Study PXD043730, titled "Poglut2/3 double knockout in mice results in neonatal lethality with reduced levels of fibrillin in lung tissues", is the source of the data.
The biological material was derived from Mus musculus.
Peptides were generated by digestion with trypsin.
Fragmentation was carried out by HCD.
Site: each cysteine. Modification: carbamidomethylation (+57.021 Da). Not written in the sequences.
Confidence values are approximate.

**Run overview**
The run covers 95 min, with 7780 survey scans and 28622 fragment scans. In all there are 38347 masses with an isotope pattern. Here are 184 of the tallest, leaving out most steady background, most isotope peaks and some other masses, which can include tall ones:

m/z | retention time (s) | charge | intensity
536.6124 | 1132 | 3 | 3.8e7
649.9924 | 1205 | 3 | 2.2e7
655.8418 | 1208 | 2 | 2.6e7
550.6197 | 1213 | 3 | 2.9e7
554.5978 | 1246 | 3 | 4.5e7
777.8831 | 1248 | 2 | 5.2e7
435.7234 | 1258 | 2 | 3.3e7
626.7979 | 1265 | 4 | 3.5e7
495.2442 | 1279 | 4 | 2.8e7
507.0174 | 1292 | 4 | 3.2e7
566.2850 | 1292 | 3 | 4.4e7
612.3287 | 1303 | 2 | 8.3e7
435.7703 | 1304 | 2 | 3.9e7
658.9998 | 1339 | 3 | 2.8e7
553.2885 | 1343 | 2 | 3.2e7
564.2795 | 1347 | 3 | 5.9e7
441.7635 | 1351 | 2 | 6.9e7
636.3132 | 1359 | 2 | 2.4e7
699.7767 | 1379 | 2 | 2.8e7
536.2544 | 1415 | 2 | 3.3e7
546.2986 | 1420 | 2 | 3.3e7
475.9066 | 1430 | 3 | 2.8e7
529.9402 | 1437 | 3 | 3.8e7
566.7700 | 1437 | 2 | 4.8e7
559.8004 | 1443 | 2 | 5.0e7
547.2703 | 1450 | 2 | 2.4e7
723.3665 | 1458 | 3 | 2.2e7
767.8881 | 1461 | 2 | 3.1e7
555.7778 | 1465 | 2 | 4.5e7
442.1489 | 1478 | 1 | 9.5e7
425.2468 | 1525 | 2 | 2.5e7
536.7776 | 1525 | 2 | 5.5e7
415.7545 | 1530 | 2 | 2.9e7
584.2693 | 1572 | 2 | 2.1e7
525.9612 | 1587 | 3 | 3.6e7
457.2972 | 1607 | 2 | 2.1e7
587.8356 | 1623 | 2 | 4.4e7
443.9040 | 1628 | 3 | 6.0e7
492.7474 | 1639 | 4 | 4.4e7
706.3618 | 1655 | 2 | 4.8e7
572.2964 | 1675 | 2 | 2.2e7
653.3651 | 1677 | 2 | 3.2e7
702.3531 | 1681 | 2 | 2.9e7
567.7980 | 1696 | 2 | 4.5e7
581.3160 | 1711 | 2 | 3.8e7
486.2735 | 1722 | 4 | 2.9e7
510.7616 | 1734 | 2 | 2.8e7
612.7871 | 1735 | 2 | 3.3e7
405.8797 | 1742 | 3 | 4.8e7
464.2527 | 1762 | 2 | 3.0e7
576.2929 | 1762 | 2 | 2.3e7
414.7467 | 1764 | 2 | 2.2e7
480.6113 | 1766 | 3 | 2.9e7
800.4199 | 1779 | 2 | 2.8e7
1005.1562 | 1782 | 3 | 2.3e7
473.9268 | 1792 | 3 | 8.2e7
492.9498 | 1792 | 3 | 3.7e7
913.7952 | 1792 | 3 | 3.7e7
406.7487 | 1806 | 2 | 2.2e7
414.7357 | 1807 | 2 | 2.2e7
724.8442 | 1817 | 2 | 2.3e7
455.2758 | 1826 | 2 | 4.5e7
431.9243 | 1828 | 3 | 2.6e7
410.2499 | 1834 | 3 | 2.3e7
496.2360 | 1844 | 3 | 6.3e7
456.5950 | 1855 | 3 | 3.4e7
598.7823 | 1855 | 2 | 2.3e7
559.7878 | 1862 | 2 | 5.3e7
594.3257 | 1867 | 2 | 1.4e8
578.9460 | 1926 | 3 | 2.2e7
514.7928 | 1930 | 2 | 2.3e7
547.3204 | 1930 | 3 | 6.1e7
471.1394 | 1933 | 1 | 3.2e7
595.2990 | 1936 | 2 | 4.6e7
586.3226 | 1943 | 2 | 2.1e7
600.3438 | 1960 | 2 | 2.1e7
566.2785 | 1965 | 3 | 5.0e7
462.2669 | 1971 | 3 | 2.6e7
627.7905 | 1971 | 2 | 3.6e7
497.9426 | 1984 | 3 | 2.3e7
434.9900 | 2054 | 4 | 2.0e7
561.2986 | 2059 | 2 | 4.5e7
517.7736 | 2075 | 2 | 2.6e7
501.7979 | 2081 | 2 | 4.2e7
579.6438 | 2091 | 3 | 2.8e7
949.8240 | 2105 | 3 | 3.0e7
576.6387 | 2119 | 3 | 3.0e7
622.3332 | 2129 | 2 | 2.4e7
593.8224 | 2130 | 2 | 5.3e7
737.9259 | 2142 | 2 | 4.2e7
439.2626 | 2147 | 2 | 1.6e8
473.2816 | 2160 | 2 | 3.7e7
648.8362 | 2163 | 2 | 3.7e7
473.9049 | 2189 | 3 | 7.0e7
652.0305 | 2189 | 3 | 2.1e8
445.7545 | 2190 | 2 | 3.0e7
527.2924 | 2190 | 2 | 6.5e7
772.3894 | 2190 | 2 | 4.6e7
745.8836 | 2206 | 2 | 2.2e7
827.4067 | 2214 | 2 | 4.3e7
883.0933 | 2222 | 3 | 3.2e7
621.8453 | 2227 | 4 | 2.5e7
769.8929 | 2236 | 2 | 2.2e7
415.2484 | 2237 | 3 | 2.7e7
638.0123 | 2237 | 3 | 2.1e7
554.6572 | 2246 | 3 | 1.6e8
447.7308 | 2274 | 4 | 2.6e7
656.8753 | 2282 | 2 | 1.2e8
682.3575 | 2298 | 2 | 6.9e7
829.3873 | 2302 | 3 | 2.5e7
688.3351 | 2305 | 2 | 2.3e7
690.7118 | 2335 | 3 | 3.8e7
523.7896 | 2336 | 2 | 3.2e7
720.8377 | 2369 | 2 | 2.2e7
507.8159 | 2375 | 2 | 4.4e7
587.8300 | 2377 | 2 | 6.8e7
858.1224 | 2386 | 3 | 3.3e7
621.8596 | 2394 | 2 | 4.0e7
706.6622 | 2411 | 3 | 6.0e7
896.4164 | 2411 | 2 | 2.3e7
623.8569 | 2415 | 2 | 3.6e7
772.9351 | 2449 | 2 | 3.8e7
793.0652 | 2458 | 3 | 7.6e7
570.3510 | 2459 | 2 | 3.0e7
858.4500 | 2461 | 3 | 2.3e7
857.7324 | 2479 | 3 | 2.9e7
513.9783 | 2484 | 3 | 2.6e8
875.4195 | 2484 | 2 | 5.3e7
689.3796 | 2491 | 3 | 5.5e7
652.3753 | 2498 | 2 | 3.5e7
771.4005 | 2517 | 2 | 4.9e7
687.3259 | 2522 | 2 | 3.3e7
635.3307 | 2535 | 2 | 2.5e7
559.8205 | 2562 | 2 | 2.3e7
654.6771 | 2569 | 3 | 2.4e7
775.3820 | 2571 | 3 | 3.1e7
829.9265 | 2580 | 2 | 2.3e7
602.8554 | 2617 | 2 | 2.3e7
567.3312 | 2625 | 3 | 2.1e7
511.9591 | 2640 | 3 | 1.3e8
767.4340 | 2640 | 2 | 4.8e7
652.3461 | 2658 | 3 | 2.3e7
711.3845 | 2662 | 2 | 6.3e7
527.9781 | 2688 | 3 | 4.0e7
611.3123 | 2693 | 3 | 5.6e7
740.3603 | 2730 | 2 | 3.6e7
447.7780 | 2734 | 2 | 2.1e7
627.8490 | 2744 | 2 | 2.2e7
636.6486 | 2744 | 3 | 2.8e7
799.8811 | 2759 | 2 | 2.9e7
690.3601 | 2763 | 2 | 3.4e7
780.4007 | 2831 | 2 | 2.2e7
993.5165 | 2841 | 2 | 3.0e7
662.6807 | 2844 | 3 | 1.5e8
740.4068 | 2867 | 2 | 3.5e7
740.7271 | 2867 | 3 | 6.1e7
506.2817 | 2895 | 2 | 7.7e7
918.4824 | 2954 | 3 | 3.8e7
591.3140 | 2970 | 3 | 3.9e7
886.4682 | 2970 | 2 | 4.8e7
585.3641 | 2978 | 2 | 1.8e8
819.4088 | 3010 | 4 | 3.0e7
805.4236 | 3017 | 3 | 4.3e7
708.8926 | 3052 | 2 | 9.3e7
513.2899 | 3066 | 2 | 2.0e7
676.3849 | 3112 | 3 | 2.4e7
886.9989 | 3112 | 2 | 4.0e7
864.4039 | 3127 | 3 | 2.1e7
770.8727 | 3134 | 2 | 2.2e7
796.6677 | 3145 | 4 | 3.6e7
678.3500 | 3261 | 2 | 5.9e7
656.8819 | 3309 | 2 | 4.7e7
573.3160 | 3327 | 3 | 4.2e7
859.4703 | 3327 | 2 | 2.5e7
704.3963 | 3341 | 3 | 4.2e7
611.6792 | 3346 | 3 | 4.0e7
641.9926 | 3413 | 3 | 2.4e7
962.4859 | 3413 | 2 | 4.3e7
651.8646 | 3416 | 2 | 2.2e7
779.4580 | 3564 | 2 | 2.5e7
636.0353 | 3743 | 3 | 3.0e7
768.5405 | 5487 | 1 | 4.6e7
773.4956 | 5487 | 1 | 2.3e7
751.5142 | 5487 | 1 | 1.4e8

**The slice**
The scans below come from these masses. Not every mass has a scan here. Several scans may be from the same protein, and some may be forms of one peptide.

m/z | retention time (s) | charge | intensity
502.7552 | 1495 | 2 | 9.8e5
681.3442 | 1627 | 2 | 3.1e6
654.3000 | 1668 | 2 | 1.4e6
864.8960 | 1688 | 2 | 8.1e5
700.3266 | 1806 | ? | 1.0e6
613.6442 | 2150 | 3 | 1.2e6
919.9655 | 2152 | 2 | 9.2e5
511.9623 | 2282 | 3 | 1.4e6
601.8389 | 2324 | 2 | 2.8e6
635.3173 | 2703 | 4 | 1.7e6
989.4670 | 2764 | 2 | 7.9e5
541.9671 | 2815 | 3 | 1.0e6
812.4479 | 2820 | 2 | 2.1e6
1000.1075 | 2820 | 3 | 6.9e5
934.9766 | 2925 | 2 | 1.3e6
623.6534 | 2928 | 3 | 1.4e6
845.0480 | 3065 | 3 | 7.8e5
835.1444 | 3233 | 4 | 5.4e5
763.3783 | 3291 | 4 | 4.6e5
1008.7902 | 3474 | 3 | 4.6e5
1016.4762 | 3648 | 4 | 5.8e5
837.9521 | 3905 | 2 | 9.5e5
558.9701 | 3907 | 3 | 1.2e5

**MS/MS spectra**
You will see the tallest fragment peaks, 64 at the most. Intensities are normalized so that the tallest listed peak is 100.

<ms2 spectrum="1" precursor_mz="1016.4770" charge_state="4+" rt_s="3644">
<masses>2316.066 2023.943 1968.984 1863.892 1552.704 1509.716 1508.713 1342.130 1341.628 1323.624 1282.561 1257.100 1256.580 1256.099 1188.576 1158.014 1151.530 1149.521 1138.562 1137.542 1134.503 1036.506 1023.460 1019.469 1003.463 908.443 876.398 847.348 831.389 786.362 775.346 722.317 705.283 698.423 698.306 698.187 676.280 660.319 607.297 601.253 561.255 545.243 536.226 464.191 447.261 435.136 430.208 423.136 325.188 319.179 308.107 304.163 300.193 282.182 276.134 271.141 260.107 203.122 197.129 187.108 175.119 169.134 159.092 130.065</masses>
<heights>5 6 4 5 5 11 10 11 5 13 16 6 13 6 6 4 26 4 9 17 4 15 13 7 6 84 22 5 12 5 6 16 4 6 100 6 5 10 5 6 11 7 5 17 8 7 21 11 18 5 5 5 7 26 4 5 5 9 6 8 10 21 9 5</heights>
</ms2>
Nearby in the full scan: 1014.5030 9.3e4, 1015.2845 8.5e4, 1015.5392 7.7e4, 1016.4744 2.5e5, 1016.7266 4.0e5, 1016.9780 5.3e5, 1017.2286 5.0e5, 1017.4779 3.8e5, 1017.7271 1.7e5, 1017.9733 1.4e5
Possible peptides:
- VSLFCDPGFQMVGNPVQYCLNQGQWTQPLPHCER: very high, 99%
Source protein: Sushi, von Willebrand factor type A, EGF and pentraxin domain-containing protein 1 (Svep1, A2AVA0)
Peaks accounted for: 175.119 (y1); 304.163 (y2); 464.191 (y3); 601.253 (y4); 698.306 (y5); 908.443 (y7); 1036.506 (y8); 1137.542 (y9); 1323.624 (y10); 1508.713 (y12); 1863.892 (y15); 2023.943 (y16); 1158.014 (y18(2+)); 1256.099 (y20(2+)); 1341.628 (y22(2+)); 187.108 (b2); 300.193 (b3); 447.261 (b4); 607.297 (b5); 722.317 (b6); 876.398 (b8); 1023.460 (b9); 1151.530 (b10); 1282.561 (b11); 1552.704 (b14); 1019.469 (y8-17); 1003.463 (y16-18(2+)); 1149.521 (y18-17(2+)); 282.182 (b3-18); 1134.503 (b10-17); 169.134 (internal-PV-28); 197.129 (internal-PV); 260.107 (internal-QM); 271.141 (internal-VGN); 276.134 (internal-FQ); 308.107 (internal-FC); 325.188 (internal-PVQ); 423.136 (internal-FCD); 430.208 (internal-PGFQ); 561.255 (internal-PGFQM); 660.319 (internal-PGFQMV); 159.092 (imm. W); 1342.130 (y22(2+) M+1); 1509.716 (y12 M+1)

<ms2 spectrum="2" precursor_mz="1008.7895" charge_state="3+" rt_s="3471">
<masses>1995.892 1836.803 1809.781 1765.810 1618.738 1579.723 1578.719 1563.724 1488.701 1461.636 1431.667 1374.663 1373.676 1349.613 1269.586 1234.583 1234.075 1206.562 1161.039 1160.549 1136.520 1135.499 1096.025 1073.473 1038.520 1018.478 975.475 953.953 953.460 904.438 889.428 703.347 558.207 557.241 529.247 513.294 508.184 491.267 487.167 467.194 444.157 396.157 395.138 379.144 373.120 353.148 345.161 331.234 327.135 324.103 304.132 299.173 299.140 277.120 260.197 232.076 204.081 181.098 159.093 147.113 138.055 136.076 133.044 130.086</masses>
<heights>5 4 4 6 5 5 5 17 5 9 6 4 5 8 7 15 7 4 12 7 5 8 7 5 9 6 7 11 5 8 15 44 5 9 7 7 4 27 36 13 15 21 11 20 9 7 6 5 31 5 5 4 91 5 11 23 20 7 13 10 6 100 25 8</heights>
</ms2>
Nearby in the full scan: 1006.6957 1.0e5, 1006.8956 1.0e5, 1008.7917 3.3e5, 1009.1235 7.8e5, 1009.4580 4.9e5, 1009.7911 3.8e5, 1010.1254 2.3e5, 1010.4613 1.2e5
Possible peptides:
- YYCAFEDGIWRPPYSTEWPDCAIK: very high, 99%
Source protein: Sushi, von Willebrand factor type A, EGF and pentraxin domain-containing protein 1 (Svep1, A2AVA0)
Peaks accounted for: 147.113 (y1); 260.197 (y2); 331.234 (y3); 491.267 (y4); 703.347 (y6); 889.428 (y7); 1018.478 (y8); 1206.562 (y10); 1563.724 (y13); 953.460 (y15(2+)); 1038.520 (y17(2+)); 1096.025 (y18(2+)); 1160.549 (y19(2+)); 1234.075 (y20(2+)); 1269.586 (y21(2+)); 1349.613 (y22(2+)); 327.135 (b2); 487.167 (b3); 558.207 (b4); 1461.636 (b11); 130.086 (y1-17); 299.140 (a2); 204.081 (internal-CA-28); 232.076 (internal-CA); 277.120 (internal-FE); 324.103 (internal-YC); 345.161 (internal-CAI); 373.120 (internal-PDC); 379.144 (internal-CAF); 395.138 (internal-YCA); 444.157 (internal-PDCA); 513.294 (internal-GIWR); 557.241 (internal-PDCAI); 133.044 (imm. C(cam)); 136.076 (imm. Y); 159.093 (imm. W); 1234.583 (y20(2+) M+1)

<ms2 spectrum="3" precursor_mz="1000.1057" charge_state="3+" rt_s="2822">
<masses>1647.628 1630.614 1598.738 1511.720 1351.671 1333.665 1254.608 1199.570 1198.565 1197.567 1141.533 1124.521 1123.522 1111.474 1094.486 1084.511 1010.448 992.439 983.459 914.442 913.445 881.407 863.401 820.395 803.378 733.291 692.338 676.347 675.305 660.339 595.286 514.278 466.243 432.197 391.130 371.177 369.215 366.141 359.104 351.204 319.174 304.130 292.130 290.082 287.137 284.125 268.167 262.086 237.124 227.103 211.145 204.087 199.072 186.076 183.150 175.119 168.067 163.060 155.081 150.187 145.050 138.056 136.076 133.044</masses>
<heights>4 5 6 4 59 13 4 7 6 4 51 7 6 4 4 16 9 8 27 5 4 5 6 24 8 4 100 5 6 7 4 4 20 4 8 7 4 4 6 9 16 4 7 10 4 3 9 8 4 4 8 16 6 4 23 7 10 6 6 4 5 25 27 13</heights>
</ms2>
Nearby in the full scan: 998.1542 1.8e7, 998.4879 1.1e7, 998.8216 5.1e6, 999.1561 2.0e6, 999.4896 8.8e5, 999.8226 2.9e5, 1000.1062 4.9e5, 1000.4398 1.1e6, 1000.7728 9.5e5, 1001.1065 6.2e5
Possible peptides:
- QGTYSSSGLETCESCPLGTYQPEFGSR: very high, 99%
Source protein: Sushi, von Willebrand factor type A, EGF and pentraxin domain-containing protein 1 (Svep1, A2AVA0)
Peaks accounted for: 175.119 (y1); 319.174 (y3); 466.243 (y4); 595.286 (y5); 692.338 (y6); 820.395 (y7); 983.459 (y8); 1084.511 (y9); 1141.533 (y10); 1254.608 (y11); 1351.671 (y12); 676.347 (y12(2+)); 1598.738 (y14); 287.137 (b3); 881.407 (b9); 1010.448 (b10); 1647.628 (b15); 675.305 (y6-17); 803.378 (y7-17); 1123.522 (y10-18); 1333.665 (y12-18); 863.401 (b9-18); 992.439 (b10-18); 1630.614 (b15-17); 183.150 (internal-PL-28); 211.145 (internal-PL); 227.103 (internal-PE); 262.086 (internal-TC); 268.167 (internal-PLG); 290.082 (internal-CE); 292.130 (internal-YQ); 369.215 (internal-PLGT); 371.177 (internal-CPL); 391.130 (internal-ETC); 660.339 (internal-PLGTYQ); 133.044 (imm. C(cam)); 136.076 (imm. Y); 1124.521 (y10-18 M+1)

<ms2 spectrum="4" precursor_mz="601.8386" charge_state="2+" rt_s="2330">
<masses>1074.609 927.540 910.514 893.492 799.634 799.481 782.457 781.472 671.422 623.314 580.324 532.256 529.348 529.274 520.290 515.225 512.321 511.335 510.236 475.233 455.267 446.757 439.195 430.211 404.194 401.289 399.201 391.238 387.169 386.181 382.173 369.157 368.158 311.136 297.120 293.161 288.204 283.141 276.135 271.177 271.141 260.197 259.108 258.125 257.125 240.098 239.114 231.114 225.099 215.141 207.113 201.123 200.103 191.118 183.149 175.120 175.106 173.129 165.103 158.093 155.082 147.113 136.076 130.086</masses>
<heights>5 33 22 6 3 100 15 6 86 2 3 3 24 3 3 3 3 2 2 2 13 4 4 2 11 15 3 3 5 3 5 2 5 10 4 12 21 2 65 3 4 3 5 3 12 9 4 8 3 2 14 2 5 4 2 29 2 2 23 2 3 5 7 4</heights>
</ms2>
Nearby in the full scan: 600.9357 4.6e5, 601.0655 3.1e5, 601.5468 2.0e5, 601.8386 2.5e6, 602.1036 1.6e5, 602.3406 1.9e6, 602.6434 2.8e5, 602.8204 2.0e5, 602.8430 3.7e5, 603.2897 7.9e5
Possible peptides:
- GAFQQAAQILR: very high, 99%
Source protein: Sushi, von Willebrand factor type A, EGF and pentraxin domain-containing protein 1 (Svep1, A2AVA0)
Peaks accounted for: 175.120 (y1); 288.204 (y2); 401.289 (y3); 529.348 (y4); 671.422 (y6); 799.481 (y7); 927.540 (y8); 1074.609 (y9); 276.135 (b3); 404.194 (b4); 532.256 (b5); 158.093 (y1-17); 271.177 (y2-17); 511.335 (y4-18); 512.321 (y4-17); 782.457 (y7-17); 910.514 (y8-17); 258.125 (b3-18); 386.181 (b4-18); 387.169 (b4-17); 515.225 (b5-17); 200.103 (internal-QA); 257.125 (internal-QQ); 271.141 (internal-QAA); 399.201 (internal-QQAA); 475.233 (internal-AFQQ)

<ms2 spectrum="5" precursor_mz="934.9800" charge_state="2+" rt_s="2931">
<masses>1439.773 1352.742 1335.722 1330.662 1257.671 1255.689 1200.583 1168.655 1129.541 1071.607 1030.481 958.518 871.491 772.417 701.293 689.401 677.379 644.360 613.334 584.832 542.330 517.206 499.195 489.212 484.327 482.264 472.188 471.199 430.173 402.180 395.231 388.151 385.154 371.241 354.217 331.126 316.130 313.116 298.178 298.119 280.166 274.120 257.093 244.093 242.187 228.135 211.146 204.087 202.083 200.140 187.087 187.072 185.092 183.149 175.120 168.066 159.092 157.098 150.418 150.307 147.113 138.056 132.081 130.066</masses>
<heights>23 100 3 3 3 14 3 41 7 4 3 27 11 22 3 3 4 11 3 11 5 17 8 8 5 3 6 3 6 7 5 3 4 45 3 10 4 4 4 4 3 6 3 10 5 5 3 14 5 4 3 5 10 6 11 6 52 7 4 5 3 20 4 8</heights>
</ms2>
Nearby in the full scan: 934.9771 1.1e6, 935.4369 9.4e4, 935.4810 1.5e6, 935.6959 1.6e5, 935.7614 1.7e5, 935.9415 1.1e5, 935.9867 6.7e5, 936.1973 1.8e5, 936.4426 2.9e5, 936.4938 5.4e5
Possible peptides:
- GGEWSPSPLSVQCIPVR: high, 90%
Source protein: Sushi, von Willebrand factor type A, EGF and pentraxin domain-containing protein 1 (Svep1, A2AVA0)
Peaks accounted for: 175.120 (y1); 371.241 (y3); 484.327 (y4); 644.360 (y5); 772.417 (y6); 871.491 (y7); 958.518 (y8); 1071.607 (y9); 1168.655 (y10); 584.832 (y10(2+)); 1255.689 (y11); 1352.742 (y12); 1439.773 (y13); 244.093 (b3); 430.173 (b4); 517.206 (b5); 701.293 (b7); 354.217 (y3-17); 1335.722 (y12-17); 499.195 (b5-18); 402.180 (a4); 489.212 (a5); 157.098 (internal-SP-28); 183.149 (internal-PL-28); 185.092 (internal-SP); 187.072 (internal-GE); 200.140 (internal-VQ-28); 211.146 (internal-PL); 228.135 (internal-VQ); 274.120 (internal-WS); 280.166 (internal-SPL-18); 298.119 (internal-EW-18); 298.178 (internal-SPL); 316.130 (internal-EW); 395.231 (internal-PSPL); 482.264 (internal-PSPLS); 159.092 (imm. W)

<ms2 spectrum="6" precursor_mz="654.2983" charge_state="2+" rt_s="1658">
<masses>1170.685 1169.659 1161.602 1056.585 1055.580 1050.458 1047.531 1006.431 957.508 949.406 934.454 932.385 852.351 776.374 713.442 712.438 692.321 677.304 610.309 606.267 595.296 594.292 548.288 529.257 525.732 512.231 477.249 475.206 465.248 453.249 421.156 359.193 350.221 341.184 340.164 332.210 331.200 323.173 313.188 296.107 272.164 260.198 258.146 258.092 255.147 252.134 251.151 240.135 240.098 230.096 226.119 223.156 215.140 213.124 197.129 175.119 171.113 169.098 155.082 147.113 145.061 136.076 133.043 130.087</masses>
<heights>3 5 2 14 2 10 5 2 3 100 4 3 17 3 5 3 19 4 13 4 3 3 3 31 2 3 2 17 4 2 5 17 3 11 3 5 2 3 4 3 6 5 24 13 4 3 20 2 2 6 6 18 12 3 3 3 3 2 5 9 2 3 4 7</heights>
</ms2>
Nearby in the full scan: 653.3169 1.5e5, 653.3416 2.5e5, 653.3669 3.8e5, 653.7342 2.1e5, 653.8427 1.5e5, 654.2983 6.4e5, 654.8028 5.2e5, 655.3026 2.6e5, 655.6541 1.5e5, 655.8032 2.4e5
Possible peptides:
- SGLTPCYPCPR: very high, 99%
Source protein: Sushi, von Willebrand factor type A, EGF and pentraxin domain-containing protein 1 (Svep1, A2AVA0)
Peaks accounted for: 175.119 (y1); 529.257 (y4); 692.321 (y5); 852.351 (y6); 949.406 (y7); 475.206 (y7(2+)); 1050.458 (y8); 525.732 (y8(2+)); 145.061 (b2); 258.146 (b3); 359.193 (b4); 255.147 (y2-17); 512.231 (y4-17); 932.385 (y7-17); 240.135 (b3-18); 341.184 (b4-18); 331.200 (a4); 171.113 (internal-GL); 197.129 (internal-LT-18); 215.140 (internal-LT); 230.096 (internal-PC-28); 258.092 (internal-PC); 272.164 (internal-GLT); 421.156 (internal-PCY); 133.043 (imm. C(cam)); 136.076 (imm. Y)
Probable second peptide in the scan: HLVDEPQNLIK (2+, m/z 653.37): 147.113 (y1); 251.151 (b2); 260.198 (y2); 350.221 (b3); 465.248 (b4); 594.292 (b5); 712.438 (y6); 1055.580 (y9)

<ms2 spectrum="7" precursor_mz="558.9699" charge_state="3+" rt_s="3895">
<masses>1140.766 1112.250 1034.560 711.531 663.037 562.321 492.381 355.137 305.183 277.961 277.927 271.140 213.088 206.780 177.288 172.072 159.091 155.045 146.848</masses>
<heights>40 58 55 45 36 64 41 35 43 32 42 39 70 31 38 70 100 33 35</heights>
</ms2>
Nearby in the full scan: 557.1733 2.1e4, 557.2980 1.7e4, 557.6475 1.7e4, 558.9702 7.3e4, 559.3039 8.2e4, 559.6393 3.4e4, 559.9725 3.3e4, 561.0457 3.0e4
Possible peptides:
- GNVLAWPDFLSGITGK: high, 90%
Source protein: Sushi, von Willebrand factor type A, EGF and pentraxin domain-containing protein 1 (Svep1, A2AVA0)
Peaks accounted for: 305.183 (y3); 562.321 (y6); 1034.560 (y10); 172.072 (b2); 271.140 (b3); 155.045 (b2-17); 213.088 (internal-PD); 159.091 (imm. W)

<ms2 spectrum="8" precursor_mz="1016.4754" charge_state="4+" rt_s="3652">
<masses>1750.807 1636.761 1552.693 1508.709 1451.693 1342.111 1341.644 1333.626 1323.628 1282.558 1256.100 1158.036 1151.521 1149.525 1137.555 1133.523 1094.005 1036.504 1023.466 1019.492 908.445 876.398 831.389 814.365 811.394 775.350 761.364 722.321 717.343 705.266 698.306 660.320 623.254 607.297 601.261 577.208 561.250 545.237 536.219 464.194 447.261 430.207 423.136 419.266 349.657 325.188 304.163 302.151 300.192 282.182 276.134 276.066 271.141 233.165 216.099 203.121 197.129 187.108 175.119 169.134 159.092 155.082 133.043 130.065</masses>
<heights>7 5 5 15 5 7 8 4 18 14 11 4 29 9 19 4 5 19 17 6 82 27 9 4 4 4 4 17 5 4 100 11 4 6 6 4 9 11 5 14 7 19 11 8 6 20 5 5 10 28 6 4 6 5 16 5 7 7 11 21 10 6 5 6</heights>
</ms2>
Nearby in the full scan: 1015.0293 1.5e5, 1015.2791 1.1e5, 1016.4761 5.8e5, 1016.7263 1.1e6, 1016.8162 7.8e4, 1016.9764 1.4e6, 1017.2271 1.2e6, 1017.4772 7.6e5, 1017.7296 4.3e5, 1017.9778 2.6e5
Same precursor as scan 1 and at about the same time. Shared peaks include that scan's y7, y8, y9, y10, y12, y18(2+), y20(2+) and y22(2+).
Possible peptides:
- VSLFCDPGFQMVGNPVQYCLNQGQWTQPLPHCER: very high, 99%
Source protein: Sushi, von Willebrand factor type A, EGF and pentraxin domain-containing protein 1 (Svep1, A2AVA0)
Peaks accounted for: 175.119 (y1); 304.163 (y2); 464.194 (y3); 601.261 (y4); 698.306 (y5); 349.657 (y5(2+)); 811.394 (y6); 908.445 (y7); 1036.504 (y8); 1137.555 (y9); 1323.628 (y10); 1451.693 (y11); 1508.709 (y12); 1636.761 (y13); 1750.807 (y14); 1094.005 (y17(2+)); 1158.036 (y18(2+)); 1256.100 (y20(2+)); 1341.644 (y22(2+)); 187.108 (b2); 300.192 (b3); 447.261 (b4); 607.297 (b5); 722.321 (b6); 876.398 (b8); 1023.466 (b9); 1151.521 (b10); 1282.558 (b11); 1552.693 (b14); 1019.492 (y8-17); 717.343 (y11-18(2+)); 1149.525 (y18-17(2+)); 282.182 (b3-18); 1133.523 (b10-18); 419.266 (a4); 155.082 (internal-PG); 169.134 (internal-PV-28); 197.129 (internal-PV); 271.141 (internal-VGN); 276.066 (internal-CD); 276.134 (internal-FQ); 302.151 (internal-PGF); 325.188 (internal-PVQ); 423.136 (internal-FCD); 430.207 (internal-PGFQ); 536.219 (internal-LFCD); 561.250 (internal-PGFQM); 660.320 (internal-PGFQMV); 761.364 (internal-PVQYCL); 133.043 (imm. C(cam)); 159.092 (imm. W)

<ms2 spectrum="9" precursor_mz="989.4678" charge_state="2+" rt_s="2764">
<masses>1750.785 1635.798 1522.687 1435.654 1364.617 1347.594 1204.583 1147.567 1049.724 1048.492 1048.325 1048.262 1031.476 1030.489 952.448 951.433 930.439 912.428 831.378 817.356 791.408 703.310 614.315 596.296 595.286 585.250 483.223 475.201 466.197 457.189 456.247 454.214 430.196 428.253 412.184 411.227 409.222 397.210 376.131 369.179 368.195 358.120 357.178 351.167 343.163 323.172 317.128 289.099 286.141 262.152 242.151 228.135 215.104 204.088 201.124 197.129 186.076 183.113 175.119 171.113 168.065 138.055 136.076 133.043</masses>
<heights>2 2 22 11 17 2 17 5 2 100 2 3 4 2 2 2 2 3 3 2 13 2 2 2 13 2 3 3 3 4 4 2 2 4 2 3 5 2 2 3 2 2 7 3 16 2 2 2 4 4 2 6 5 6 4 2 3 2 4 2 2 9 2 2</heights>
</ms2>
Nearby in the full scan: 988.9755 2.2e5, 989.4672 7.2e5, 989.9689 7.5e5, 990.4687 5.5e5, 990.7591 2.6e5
Possible peptides:
- GAVDISACGVPCPVGEFSR: very high, 99%
Source protein: Sushi, von Willebrand factor type A, EGF and pentraxin domain-containing protein 1 (Svep1, A2AVA0)
Peaks accounted for: 175.119 (y1); 262.152 (y2); 409.222 (y3); 595.286 (y5); 791.408 (y7); 951.433 (y8); 1048.492 (y9); 1147.567 (y10); 1204.583 (y11); 1364.617 (y12); 1435.654 (y13); 1522.687 (y14); 1750.785 (y16); 228.135 (b3); 343.163 (b4); 456.247 (b5); 614.315 (b7); 831.378 (b9); 930.439 (b10); 1030.489 (y9-18); 1031.476 (y9-17); 1347.594 (y12-17); 952.448 (y18-17(2+)); 912.428 (b10-18); 428.253 (a5); 171.113 (internal-AV); 183.113 (internal-IS-18); 197.129 (internal-VP); 201.124 (internal-IS); 215.104 (internal-VD); 286.141 (internal-AVD); 289.099 (internal-ACG); 317.128 (internal-CGV); 376.131 (internal-SACG); 454.214 (internal-VPCP); 133.043 (imm. C(cam))

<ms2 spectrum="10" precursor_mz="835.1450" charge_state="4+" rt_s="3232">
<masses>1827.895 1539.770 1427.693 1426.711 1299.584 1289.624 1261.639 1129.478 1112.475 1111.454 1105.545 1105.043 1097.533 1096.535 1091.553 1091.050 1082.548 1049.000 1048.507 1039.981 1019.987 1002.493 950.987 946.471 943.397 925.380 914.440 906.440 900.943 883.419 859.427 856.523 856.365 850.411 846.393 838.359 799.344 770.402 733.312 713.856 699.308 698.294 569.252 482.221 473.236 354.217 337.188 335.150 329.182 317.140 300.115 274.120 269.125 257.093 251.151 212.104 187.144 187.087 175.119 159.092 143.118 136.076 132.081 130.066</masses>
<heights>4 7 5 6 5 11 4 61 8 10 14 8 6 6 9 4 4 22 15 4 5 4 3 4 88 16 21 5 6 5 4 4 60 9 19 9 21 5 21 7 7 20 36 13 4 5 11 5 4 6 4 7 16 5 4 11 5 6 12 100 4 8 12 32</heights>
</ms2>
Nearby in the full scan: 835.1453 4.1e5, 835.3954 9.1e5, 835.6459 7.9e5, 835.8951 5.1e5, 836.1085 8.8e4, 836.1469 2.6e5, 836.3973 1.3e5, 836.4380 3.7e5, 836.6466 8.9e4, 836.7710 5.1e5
Possible peptides:
- CRPGFDLVGSSIHLCQPNGLWSGTESFCR: very high, 99%
Source protein: Sushi, von Willebrand factor type A, EGF and pentraxin domain-containing protein 1 (Svep1, A2AVA0)
Peaks accounted for: 175.119 (y1); 335.150 (y2); 482.221 (y3); 569.252 (y4); 698.294 (y5); 799.344 (y6); 856.365 (y7); 943.397 (y8); 1129.478 (y9); 1299.584 (y11); 317.140 (b2); 733.312 (b6); 846.393 (b7); 473.236 (b8(2+)); 1002.493 (b9); 1289.624 (b12); 1426.711 (b13); 713.856 (b13(2+)); 1539.770 (b14); 770.402 (b14(2+)); 850.411 (b15(2+)); 1827.895 (b16); 914.440 (b16(2+)); 1019.987 (b18(2+)); 1048.507 (b19(2+)); 1105.043 (b20(2+)); 838.359 (y7-18); 925.380 (y8-18); 1111.454 (y9-18); 300.115 (b2-17); 1039.981 (b19-17(2+)); 1096.535 (b20-17(2+)); 1261.639 (a12); 212.104 (internal-PN); 251.151 (internal-IH); 269.125 (internal-PNG); 274.120 (internal-WS); 159.092 (imm. W); 1049.000 (b19(2+) M+1); 1105.545 (b20(2+) M+1)

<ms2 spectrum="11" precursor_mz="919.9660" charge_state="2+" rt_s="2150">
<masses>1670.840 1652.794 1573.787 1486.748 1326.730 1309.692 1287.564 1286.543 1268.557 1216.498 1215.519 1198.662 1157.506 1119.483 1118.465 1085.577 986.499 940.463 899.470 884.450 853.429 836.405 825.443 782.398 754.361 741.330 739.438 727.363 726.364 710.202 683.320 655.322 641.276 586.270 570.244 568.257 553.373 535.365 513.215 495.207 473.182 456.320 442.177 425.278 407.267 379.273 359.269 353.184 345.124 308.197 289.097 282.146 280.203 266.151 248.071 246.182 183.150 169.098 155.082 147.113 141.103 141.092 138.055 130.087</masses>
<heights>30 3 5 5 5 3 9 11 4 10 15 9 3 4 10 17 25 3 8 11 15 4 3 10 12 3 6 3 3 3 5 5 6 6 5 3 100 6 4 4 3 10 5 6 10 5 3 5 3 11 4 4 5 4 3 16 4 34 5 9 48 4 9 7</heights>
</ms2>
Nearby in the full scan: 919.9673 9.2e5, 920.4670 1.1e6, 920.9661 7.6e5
Possible peptides:
- APPSCQLVSCGEPPIVK: very high, 99%
Source protein: Sushi, von Willebrand factor type A, EGF and pentraxin domain-containing protein 1 (Svep1, A2AVA0)
Peaks accounted for: 147.113 (y1); 246.182 (y2); 359.269 (y3); 456.320 (y4); 553.373 (y5); 739.438 (y7); 899.470 (y8); 986.499 (y9); 1085.577 (y10); 1198.662 (y11); 1326.730 (y12); 1486.748 (y13); 1573.787 (y14); 1670.840 (y15); 884.450 (y16(2+)); 169.098 (b2); 266.151 (b3); 353.184 (b4); 513.215 (b5); 641.276 (b6); 754.361 (b7); 853.429 (b8); 940.463 (b9); 1157.506 (b11); 1286.543 (b12); 130.087 (y1-17); 1309.692 (y12-17); 495.207 (b5-18); 836.405 (b8-17); 1268.557 (b12-18); 141.103 (a2); 726.364 (a7); 248.071 (internal-SC); 282.146 (internal-PPS); 289.097 (internal-CQ); 308.197 (internal-PPI); 345.124 (internal-PSC); 407.267 (internal-PPIV); 442.177 (internal-PPSC); 473.182 (internal-PSCQ); 586.270 (internal-PSCQL); 683.320 (internal-PPSCQL)

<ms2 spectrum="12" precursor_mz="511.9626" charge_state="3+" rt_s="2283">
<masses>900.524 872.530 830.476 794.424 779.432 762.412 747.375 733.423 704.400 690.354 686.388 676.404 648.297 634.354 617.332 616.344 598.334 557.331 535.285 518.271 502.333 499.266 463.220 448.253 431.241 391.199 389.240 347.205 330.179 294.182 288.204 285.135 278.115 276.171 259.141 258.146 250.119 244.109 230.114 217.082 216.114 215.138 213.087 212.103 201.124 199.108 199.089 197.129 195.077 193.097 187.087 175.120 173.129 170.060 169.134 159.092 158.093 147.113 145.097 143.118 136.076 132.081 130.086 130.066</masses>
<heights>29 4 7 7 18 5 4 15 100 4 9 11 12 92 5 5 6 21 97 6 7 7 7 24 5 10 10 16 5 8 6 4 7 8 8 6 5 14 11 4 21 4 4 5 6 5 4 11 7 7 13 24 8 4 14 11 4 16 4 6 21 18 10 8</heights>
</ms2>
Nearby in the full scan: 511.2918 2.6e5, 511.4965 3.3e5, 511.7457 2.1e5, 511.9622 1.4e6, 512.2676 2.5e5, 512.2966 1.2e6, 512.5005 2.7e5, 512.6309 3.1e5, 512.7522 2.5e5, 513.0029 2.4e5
Possible peptides:
- KLLSDFPVVSTATR: very high, 99%
Source protein: Sushi, von Willebrand factor type A, EGF and pentraxin domain-containing protein 1 (Svep1, A2AVA0)
Peaks accounted for: 175.120 (y1); 276.171 (y2); 347.205 (y3); 448.253 (y4); 535.285 (y5); 634.354 (y6); 733.423 (y7); 830.476 (y8); 557.331 (b5); 704.400 (b6); 900.524 (b8); 158.093 (y1-17); 259.141 (y2-17); 330.179 (y3-17); 216.114 (y4-17(2+)); 616.344 (y6-18); 617.332 (y6-17); 169.134 (b3-18(2+)); 686.388 (b6-18); 676.404 (a6); 872.530 (a8); 173.129 (internal-LS-28); 197.129 (internal-PV); 201.124 (internal-LS); 463.220 (internal-LSDF)

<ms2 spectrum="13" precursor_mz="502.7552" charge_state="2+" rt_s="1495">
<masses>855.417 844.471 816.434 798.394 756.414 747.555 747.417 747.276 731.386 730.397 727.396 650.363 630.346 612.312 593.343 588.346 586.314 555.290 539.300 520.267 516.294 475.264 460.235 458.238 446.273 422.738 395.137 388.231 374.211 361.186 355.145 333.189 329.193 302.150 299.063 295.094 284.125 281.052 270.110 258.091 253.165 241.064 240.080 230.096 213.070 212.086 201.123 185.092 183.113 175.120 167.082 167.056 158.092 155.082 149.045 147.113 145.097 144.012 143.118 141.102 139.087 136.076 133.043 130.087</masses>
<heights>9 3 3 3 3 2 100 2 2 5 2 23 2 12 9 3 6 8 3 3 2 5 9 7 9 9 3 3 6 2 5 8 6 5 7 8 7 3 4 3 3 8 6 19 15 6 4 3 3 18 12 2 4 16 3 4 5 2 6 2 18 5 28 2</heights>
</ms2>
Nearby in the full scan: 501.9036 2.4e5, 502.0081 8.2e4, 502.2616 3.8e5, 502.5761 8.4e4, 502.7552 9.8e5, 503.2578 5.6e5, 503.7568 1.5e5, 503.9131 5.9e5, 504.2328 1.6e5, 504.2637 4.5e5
Possible peptides:
- CPPGFLGTR: very high, 99%
Source protein: Sushi, von Willebrand factor type A, EGF and pentraxin domain-containing protein 1 (Svep1, A2AVA0)
Peaks accounted for: 175.120 (y1); 333.189 (y3); 446.273 (y4); 593.343 (y5); 650.363 (y6); 747.417 (y7); 374.211 (y7(2+)); 844.471 (y8); 422.738 (y8(2+)); 258.091 (b2); 355.145 (b3); 158.092 (y1-17); 730.397 (y7-17); 240.080 (b2-18); 133.043 (a1); 230.096 (a2); 155.082 (internal-PG); 302.150 (internal-PGF)

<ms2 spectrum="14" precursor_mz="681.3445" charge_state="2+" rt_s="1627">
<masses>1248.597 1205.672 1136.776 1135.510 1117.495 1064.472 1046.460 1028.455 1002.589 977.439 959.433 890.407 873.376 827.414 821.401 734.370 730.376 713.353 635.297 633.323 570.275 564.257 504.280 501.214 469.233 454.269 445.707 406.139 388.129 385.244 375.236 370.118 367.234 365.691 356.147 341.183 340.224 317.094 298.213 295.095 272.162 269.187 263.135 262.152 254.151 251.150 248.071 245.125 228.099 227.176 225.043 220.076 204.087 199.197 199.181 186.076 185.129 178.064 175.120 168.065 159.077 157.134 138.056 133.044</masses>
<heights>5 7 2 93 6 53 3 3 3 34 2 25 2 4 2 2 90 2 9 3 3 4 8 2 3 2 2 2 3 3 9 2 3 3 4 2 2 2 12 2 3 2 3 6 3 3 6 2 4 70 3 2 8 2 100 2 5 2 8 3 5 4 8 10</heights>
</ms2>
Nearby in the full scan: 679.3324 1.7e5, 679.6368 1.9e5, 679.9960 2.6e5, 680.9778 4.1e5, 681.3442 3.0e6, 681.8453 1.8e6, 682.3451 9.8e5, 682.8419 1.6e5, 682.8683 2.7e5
Possible peptides:
- LLASSCPEELSR: very high, 99%
Source protein: Sushi, von Willebrand factor type A, EGF and pentraxin domain-containing protein 1 (Svep1, A2AVA0)
Peaks accounted for: 175.120 (y1); 262.152 (y2); 375.236 (y3); 504.280 (y4); 633.323 (y5); 730.376 (y6); 365.691 (y6(2+)); 890.407 (y7); 445.707 (y7(2+)); 977.439 (y8); 1064.472 (y9); 1135.510 (y10); 1248.597 (y11); 227.176 (b2); 298.213 (b3); 385.244 (b4); 245.125 (y2-17); 713.353 (y6-17); 873.376 (y7-17); 959.433 (y8-18); 1046.460 (y9-18); 1117.495 (y10-18); 367.234 (b4-18); 454.269 (b5-18); 199.181 (a2); 157.134 (internal-LA-28); 159.077 (internal-AS); 185.129 (internal-LA); 220.076 (internal-SC-28); 248.071 (internal-SC); 254.151 (internal-LAS-18); 272.162 (internal-LAS); 356.147 (internal-PEE); 406.139 (internal-ASSC); 469.233 (internal-PEEL); 133.044 (imm. C(cam))

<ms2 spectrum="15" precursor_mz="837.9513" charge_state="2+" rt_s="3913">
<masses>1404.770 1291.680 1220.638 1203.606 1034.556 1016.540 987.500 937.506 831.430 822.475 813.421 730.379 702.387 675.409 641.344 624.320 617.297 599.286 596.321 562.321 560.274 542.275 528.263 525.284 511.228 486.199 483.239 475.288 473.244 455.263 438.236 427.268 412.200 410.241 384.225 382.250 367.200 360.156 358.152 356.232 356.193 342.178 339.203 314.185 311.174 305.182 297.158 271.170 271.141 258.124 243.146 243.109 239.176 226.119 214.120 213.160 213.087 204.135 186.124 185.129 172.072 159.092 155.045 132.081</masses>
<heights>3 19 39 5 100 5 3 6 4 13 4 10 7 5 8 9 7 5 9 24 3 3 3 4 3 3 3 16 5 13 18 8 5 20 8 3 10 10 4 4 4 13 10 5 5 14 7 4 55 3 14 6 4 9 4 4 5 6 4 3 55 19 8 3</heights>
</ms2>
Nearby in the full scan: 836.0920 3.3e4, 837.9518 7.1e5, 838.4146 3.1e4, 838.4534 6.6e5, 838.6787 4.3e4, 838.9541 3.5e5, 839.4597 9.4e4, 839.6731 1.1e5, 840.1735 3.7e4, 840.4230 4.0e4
Same neutral mass as scan 7, at another charge and at about the same time. The peaks in common include scan 7's b2, b3, y3, y6 and y10.
Possible peptides:
- GNVLAWPDFLSGITGK: very high, 99%
Source protein: Sushi, von Willebrand factor type A, EGF and pentraxin domain-containing protein 1 (Svep1, A2AVA0)
Peaks accounted for: 204.135 (y2); 305.182 (y3); 475.288 (y5); 562.321 (y6); 675.409 (y7); 822.475 (y8); 937.506 (y9); 1034.556 (y10); 1220.638 (y11); 1291.680 (y12); 1404.770 (y13); 172.072 (b2); 271.141 (b3); 384.225 (b4); 455.263 (b5); 641.344 (b6); 186.124 (y2-18); 1016.540 (y10-18); 1203.606 (y11-17); 155.045 (b2-17); 367.200 (b4-17); 438.236 (b5-17); 624.320 (b6-17); 243.146 (a3); 356.232 (a4); 427.268 (a5); 185.129 (internal-LA); 213.087 (internal-PD); 213.160 (internal-VL); 214.120 (internal-NV); 258.124 (internal-AW); 360.156 (internal-PDF); 473.244 (internal-PDFL); 560.274 (internal-PDFLS); 617.297 (internal-PDFLSG); 159.092 (imm. W)

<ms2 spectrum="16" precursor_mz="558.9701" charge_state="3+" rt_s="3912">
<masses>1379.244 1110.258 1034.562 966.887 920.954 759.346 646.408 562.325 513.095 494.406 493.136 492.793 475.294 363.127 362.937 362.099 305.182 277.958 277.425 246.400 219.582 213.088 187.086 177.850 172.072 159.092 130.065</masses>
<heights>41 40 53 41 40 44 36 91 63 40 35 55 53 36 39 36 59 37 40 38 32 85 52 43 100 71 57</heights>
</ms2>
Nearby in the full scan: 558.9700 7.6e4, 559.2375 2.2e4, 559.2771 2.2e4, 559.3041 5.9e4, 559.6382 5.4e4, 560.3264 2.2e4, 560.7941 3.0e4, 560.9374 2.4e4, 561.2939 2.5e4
Same neutral mass as scan 15, in a different charge state and at about the same time. The peaks in common include that scan's b2, y3, y5, y6 and y10.
Possible peptides:
- GNVLAWPDFLSGITGK: high, 90%
Source protein: Sushi, von Willebrand factor type A, EGF and pentraxin domain-containing protein 1 (Svep1, A2AVA0)
Peaks accounted for: 305.182 (y3); 475.294 (y5); 562.325 (y6); 1034.562 (y10); 172.072 (b2); 159.092 (imm. W)

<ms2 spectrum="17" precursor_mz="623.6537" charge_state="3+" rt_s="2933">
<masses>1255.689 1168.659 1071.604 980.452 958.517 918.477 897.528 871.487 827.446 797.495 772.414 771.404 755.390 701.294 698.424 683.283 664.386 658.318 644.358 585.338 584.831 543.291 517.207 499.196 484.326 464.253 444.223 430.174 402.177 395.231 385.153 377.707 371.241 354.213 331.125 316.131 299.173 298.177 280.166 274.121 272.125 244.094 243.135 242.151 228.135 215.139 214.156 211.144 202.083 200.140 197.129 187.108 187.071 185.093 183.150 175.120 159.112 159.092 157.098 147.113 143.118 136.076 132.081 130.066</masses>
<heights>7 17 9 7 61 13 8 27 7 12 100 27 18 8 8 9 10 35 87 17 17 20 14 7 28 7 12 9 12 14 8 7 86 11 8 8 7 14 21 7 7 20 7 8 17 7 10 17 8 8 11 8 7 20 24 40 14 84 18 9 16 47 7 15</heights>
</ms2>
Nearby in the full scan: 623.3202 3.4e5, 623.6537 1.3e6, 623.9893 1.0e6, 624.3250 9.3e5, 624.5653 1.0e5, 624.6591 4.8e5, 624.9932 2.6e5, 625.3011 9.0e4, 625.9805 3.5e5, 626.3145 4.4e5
Same neutral mass as scan 5, in a different charge state and at about the same time. The peaks in common include that scan's y5, y6, y7, y8, y9, y10, y10(2+) and y11.
Possible peptides:
- GGEWSPSPLSVQCIPVR: very high, 99%
Source protein: Sushi, von Willebrand factor type A, EGF and pentraxin domain-containing protein 1 (Svep1, A2AVA0)
Peaks accounted for: 175.120 (y1); 371.241 (y3); 484.326 (y4); 644.358 (y5); 772.414 (y6); 871.487 (y7); 958.517 (y8); 1071.604 (y9); 1168.659 (y10); 584.831 (y10(2+)); 1255.689 (y11); 244.094 (b3); 430.174 (b4); 517.207 (b5); 701.294 (b7); 354.213 (y3-17); 755.390 (y6-17); 499.196 (b5-18); 683.283 (b7-18); 980.452 (b10-18); 402.177 (a4); 157.098 (internal-SP-28); 159.112 (internal-SV-28); 183.150 (internal-PL-28); 185.093 (internal-SP); 187.071 (internal-GE); 187.108 (internal-SV); 197.129 (internal-PV); 200.140 (internal-VQ-28); 211.144 (internal-PL); 228.135 (internal-VQ); 272.125 (internal-SPS); 274.121 (internal-WS); 280.166 (internal-SPL-18); 298.177 (internal-SPL); 316.131 (internal-EW); 395.231 (internal-PSPL); 159.092 (imm. W); 585.338 (y10(2+) M+1)

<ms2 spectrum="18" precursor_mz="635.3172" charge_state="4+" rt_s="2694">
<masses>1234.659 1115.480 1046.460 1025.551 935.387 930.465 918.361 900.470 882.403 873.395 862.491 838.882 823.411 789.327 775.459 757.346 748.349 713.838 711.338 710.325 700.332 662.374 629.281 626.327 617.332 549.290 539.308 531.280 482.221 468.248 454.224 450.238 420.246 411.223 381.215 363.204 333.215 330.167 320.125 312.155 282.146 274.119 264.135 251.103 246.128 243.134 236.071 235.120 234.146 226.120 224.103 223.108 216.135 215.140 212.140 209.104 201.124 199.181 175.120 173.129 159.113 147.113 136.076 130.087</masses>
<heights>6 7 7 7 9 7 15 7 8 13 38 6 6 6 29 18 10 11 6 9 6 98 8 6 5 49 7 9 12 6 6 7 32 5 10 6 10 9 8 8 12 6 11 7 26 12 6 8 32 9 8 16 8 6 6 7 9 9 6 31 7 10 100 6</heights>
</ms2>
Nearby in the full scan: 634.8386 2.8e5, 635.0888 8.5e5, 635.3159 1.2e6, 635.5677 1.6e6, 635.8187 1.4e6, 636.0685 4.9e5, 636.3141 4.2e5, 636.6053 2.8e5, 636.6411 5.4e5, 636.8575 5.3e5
Possible peptides:
- CIAHFCEKPPSVSYSILESVSK: very high, 99%
Source protein: Sushi, von Willebrand factor type A, EGF and pentraxin domain-containing protein 1 (Svep1, A2AVA0)
Peaks accounted for: 147.113 (y1); 234.146 (y2); 333.215 (y3); 420.246 (y4); 549.290 (y5); 662.374 (y6); 775.459 (y7); 862.491 (y8); 1025.551 (y9); 482.221 (b4); 789.327 (b6); 918.361 (b7); 1046.460 (b8); 713.838 (b12(2+)); 757.346 (b13(2+)); 838.882 (b14(2+)); 882.403 (b15(2+)); 130.087 (y1-17); 216.135 (y2-18); 531.280 (y5-18); 748.349 (b13-18(2+)); 873.395 (b15-18(2+)); 246.128 (a2); 454.224 (a4); 173.129 (internal-SI-28); 201.124 (internal-SI); 209.104 (internal-AH); 215.140 (internal-LE-28); 223.108 (internal-SY-28); 243.134 (internal-LE); 251.103 (internal-SY); 264.135 (internal-PPS-18); 282.146 (internal-PPS); 312.155 (internal-LES-18); 330.167 (internal-LES); 381.215 (internal-PPSV); 468.248 (internal-PPSVS); 136.076 (imm. Y)
Probable second peptide in the scan: SPHPYQLPQALAPHVDFVGGLHR (4+, m/z 634.84): 175.120 (y1); 539.308 (y5); 710.325 (b6); 823.411 (b7); 900.470 (y8)

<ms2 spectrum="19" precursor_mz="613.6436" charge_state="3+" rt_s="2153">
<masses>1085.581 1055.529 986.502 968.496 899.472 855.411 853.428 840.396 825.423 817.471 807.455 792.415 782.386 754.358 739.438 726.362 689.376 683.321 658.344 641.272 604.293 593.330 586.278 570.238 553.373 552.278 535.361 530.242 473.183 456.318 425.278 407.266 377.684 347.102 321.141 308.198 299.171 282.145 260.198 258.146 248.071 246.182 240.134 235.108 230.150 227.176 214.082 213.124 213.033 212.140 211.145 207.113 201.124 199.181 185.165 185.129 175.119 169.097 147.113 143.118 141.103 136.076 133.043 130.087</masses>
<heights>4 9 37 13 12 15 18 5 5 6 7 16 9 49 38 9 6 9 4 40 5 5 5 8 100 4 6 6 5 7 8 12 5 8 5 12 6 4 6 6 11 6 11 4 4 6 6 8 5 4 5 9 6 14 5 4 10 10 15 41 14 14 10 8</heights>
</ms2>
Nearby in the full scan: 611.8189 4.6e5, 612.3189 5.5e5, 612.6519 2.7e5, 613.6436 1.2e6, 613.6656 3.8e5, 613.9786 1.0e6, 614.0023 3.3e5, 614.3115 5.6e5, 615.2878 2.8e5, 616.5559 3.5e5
Same neutral mass as scan 11, at another charge and at about the same time. The peaks in common include that scan's b8, y1, y2, y4, y5, y7, y8 and y9.
Possible peptides:
- APPSCQLVSCGEPPIVK: very high, 99%
Source protein: Sushi, von Willebrand factor type A, EGF and pentraxin domain-containing protein 1 (Svep1, A2AVA0)
Peaks accounted for: 147.113 (y1); 246.182 (y2); 456.318 (y4); 553.373 (y5); 739.438 (y7); 899.472 (y8); 986.502 (y9); 169.097 (b2); 641.272 (b6); 754.358 (b7); 853.428 (b8); 130.087 (y1-17); 968.496 (y9-18); 141.103 (a2); 726.362 (a7); 211.145 (internal-PI); 248.071 (internal-SC); 282.145 (internal-PPS); 308.198 (internal-PPI); 347.102 (internal-CGE); 407.266 (internal-PPIV); 473.183 (internal-PSCQ); 570.238 (internal-PPSCQ); 683.321 (internal-PPSCQL); 133.043 (imm. C(cam))

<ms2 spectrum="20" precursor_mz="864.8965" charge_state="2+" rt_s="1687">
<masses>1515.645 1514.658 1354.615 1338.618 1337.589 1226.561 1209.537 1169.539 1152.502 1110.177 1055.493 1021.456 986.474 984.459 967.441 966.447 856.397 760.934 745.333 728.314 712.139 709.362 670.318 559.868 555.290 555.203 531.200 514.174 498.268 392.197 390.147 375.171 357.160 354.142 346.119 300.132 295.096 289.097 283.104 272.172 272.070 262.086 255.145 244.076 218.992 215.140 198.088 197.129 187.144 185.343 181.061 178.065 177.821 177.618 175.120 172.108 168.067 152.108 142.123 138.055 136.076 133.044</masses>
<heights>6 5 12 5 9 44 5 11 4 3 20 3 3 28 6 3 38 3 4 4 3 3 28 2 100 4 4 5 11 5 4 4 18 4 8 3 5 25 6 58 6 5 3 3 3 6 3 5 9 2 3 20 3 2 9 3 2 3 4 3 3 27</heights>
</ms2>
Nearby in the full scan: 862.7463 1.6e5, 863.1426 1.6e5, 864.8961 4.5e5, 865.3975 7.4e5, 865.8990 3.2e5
Possible peptides:
- LTCQGNAQWDGPEPR: very high, 99%
Source protein: Sushi, von Willebrand factor type A, EGF and pentraxin domain-containing protein 1 (Svep1, A2AVA0)
Peaks accounted for: 175.120 (y1); 272.172 (y2); 498.268 (y4); 555.290 (y5); 670.318 (y6); 856.397 (y7); 984.459 (y8); 1055.493 (y9); 1169.539 (y10); 1226.561 (y11); 1354.615 (y12); 1514.658 (y13); 215.140 (b2); 375.171 (b3); 745.333 (b7); 255.145 (y2-17); 966.447 (y8-18); 1152.502 (y10-17); 1209.537 (y11-17); 1337.589 (y12-17); 197.129 (b2-18); 357.160 (b3-18); 187.144 (a2); 244.076 (internal-TC-18); 262.086 (internal-TC); 289.097 (internal-CQ); 300.132 (internal-QGN); 346.119 (internal-CQG); 390.147 (internal-TCQ); 133.044 (imm. C(cam))

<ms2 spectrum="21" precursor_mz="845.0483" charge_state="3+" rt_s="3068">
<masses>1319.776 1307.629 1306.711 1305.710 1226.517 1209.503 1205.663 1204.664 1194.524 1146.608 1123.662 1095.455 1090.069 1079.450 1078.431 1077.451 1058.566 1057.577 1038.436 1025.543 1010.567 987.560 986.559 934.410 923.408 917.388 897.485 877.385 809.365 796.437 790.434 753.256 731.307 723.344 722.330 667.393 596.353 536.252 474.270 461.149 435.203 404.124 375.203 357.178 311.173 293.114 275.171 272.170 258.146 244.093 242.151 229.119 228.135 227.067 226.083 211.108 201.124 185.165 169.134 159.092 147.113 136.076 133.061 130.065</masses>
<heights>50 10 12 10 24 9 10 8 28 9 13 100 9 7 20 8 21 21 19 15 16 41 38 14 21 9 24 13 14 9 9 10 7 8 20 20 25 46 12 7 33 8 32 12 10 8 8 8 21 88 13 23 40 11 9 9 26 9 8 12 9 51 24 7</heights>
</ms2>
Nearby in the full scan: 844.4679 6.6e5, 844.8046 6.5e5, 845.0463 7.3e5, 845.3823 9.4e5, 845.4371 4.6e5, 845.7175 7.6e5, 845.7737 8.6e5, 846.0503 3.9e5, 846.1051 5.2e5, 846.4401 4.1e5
Possible peptides:
- VQFVCNEGYELVGDNSWTCQK: very high, 99%
Source protein: Sushi, von Willebrand factor type A, EGF and pentraxin domain-containing protein 1 (Svep1, A2AVA0)
Peaks accounted for: 147.113 (y1); 275.171 (y2); 435.203 (y3); 536.252 (y4); 722.330 (y5); 809.365 (y6); 923.408 (y7); 1038.436 (y8); 1095.455 (y9); 1194.524 (y10); 228.135 (b2); 375.203 (b3); 474.270 (b4); 877.385 (b7); 934.410 (b8); 1226.517 (b10); 258.146 (y2-17); 1077.451 (y9-18); 1078.431 (y9-17); 211.108 (b2-17); 917.388 (b8-17); 1079.450 (b9-18); 1209.503 (b10-17); 226.083 (internal-NE-18); 244.093 (internal-NE); 293.114 (internal-YE); 404.124 (internal-CNE); 461.149 (internal-CNEG); 136.076 (imm. Y); 159.092 (imm. W)
Probable second peptide in the scan: VETGVLKPGM[+15.9949]VVTFAPVNVTTEVK (3+, m/z 844.47): 229.119 (b2); 790.434 (y7); 986.559 (y9); 1204.664 (y11); 1305.710 (y12)

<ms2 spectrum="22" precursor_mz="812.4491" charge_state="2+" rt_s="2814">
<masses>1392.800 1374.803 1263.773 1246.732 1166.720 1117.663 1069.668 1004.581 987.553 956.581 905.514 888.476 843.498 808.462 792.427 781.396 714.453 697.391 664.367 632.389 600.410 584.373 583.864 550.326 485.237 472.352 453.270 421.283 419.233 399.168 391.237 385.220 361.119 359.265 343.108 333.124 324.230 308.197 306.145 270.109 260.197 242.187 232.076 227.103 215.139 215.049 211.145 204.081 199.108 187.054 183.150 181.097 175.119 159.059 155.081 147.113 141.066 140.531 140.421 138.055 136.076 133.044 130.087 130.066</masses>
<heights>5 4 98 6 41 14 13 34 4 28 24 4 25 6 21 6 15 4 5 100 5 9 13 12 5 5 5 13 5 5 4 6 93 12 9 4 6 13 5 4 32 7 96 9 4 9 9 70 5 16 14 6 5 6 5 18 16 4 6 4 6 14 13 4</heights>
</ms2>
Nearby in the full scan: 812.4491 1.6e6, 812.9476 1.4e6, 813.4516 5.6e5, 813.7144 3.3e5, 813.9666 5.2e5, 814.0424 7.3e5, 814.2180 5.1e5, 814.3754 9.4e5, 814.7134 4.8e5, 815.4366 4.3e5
Possible peptides:
- CAEPPLLENQLVLK: very high, 99%
Source protein: Sushi, von Willebrand factor type A, EGF and pentraxin domain-containing protein 1 (Svep1, A2AVA0)
Peaks accounted for: 147.113 (y1); 260.197 (y2); 359.265 (y3); 472.352 (y4); 600.410 (y5); 714.453 (y6); 843.498 (y7); 956.581 (y8); 1069.668 (y9); 1166.720 (y10); 583.864 (y10(2+)); 1263.773 (y11); 632.389 (y11(2+)); 232.076 (b2); 361.119 (b3); 781.396 (b7); 130.087 (y1-17); 242.187 (y2-18); 1374.803 (y12-18); 343.108 (b3-18); 133.044 (a1); 204.081 (a2); 333.124 (a3); 183.150 (internal-PL-28); 199.108 (internal-EP-28); 211.145 (internal-PL); 227.103 (internal-EP); 308.197 (internal-PPL); 324.230 (internal-PLL); 421.283 (internal-PPLL); 453.270 (internal-PLLE); 485.237 (internal-LENQ); 550.326 (internal-PPLLE); 664.367 (internal-PPLLEN)

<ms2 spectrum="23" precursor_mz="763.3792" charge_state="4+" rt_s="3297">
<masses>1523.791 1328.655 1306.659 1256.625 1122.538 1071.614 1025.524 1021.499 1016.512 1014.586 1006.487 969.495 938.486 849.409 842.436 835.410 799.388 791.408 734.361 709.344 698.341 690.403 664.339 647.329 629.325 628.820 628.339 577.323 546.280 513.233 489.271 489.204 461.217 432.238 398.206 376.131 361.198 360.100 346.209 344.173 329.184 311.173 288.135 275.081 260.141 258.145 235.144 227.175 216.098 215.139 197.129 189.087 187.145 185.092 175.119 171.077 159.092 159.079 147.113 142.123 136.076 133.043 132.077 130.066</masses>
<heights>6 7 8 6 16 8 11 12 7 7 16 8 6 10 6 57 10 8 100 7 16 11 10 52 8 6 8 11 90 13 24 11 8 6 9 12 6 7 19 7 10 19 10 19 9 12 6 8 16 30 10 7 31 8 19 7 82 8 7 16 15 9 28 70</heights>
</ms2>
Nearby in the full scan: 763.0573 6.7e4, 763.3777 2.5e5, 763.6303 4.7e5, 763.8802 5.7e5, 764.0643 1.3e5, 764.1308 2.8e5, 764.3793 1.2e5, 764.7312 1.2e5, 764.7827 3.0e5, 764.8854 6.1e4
Possible peptides:
- ITNCPSVNDGIWHHIAITWTSTGGAWR: very high, 99%
Source protein: Sushi, von Willebrand factor type A, EGF and pentraxin domain-containing protein 1 (Svep1, A2AVA0)
Peaks accounted for: 175.119 (y1); 361.198 (y2); 432.238 (y3); 546.280 (y5); 647.329 (y6); 734.361 (y7); 835.410 (y8); 1021.499 (y9); 1122.538 (y10); 1306.659 (y12); 1025.524 (y18(2+)); 215.139 (b2); 329.184 (b3); 344.173 (y2-17); 629.325 (y6-18); 1016.512 (y18-18(2+)); 197.129 (b2-18); 311.173 (b3-18); 1006.487 (b18-18(2+)); 187.145 (a2); 171.077 (internal-TS-18); 185.092 (internal-PS); 189.087 (internal-TS); 216.098 (internal-TN); 260.141 (internal-TW-28); 275.081 (internal-NC); 288.135 (internal-TW); 376.131 (internal-TNC); 398.206 (internal-PSVN); 513.233 (internal-PSVND); 133.043 (imm. C(cam)); 159.092 (imm. W)

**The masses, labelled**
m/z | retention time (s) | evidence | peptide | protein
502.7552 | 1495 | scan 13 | CPPGFLGTR | Svep1
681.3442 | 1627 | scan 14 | LLASSCPEELSR | Svep1
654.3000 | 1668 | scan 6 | SGLTPCYPCPR | Svep1
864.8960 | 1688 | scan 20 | LTCQGNAQWDGPEPR | Svep1
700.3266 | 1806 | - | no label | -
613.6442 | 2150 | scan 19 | APPSCQLVSCGEPPIVK | Svep1
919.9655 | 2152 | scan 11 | APPSCQLVSCGEPPIVK | Svep1
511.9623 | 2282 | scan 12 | KLLSDFPVVSTATR | Svep1
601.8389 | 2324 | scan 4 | GAFQQAAQILR | Svep1
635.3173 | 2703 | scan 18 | CIAHFCEKPPSVSYSILESVSK | Svep1
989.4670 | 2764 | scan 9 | GAVDISACGVPCPVGEFSR | Svep1
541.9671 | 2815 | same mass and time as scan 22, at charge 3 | CAEPPLLENQLVLK | Svep1
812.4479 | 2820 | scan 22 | CAEPPLLENQLVLK | Svep1
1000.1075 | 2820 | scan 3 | QGTYSSSGLETCESCPLGTYQPEFGSR | Svep1
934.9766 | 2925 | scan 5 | GGEWSPSPLSVQCIPVR | Svep1
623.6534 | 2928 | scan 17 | GGEWSPSPLSVQCIPVR | Svep1
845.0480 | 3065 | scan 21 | VQFVCNEGYELVGDNSWTCQK | Svep1
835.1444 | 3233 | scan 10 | CRPGFDLVGSSIHLCQPNGLWSGTESFCR | Svep1
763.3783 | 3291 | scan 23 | ITNCPSVNDGIWHHIAITWTSTGGAWR | Svep1
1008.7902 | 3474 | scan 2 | YYCAFEDGIWRPPYSTEWPDCAIK | Svep1
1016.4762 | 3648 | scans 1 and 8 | VSLFCDPGFQMVGNPVQYCLNQGQWTQPLPHCER | Svep1
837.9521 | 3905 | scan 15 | GNVLAWPDFLSGITGK | Svep1
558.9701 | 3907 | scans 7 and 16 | GNVLAWPDFLSGITGK | Svep1

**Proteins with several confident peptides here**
- Scans 1, 2, 3, 4, 5, 6, 7, 8, 9, 10, 11, 12, 13, 14, 15, 16, 17, 18, 19, 20, 21, 22 and 23: 18 peptides of Sushi, von Willebrand factor type A, EGF and pentraxin domain-containing protein 1 (Svep1, A2AVA0). These scans cover residues 109-122, 172-182, 407-435, 479-493, 767-790, 1057-1083, 1098-1127, 1332-1340, 1498-1524, 1590-1617, 1653-1686, 1953-1969, 2077-2098, 2128-2144, 2285-2305 and 2322-2335 of its 3567 residues.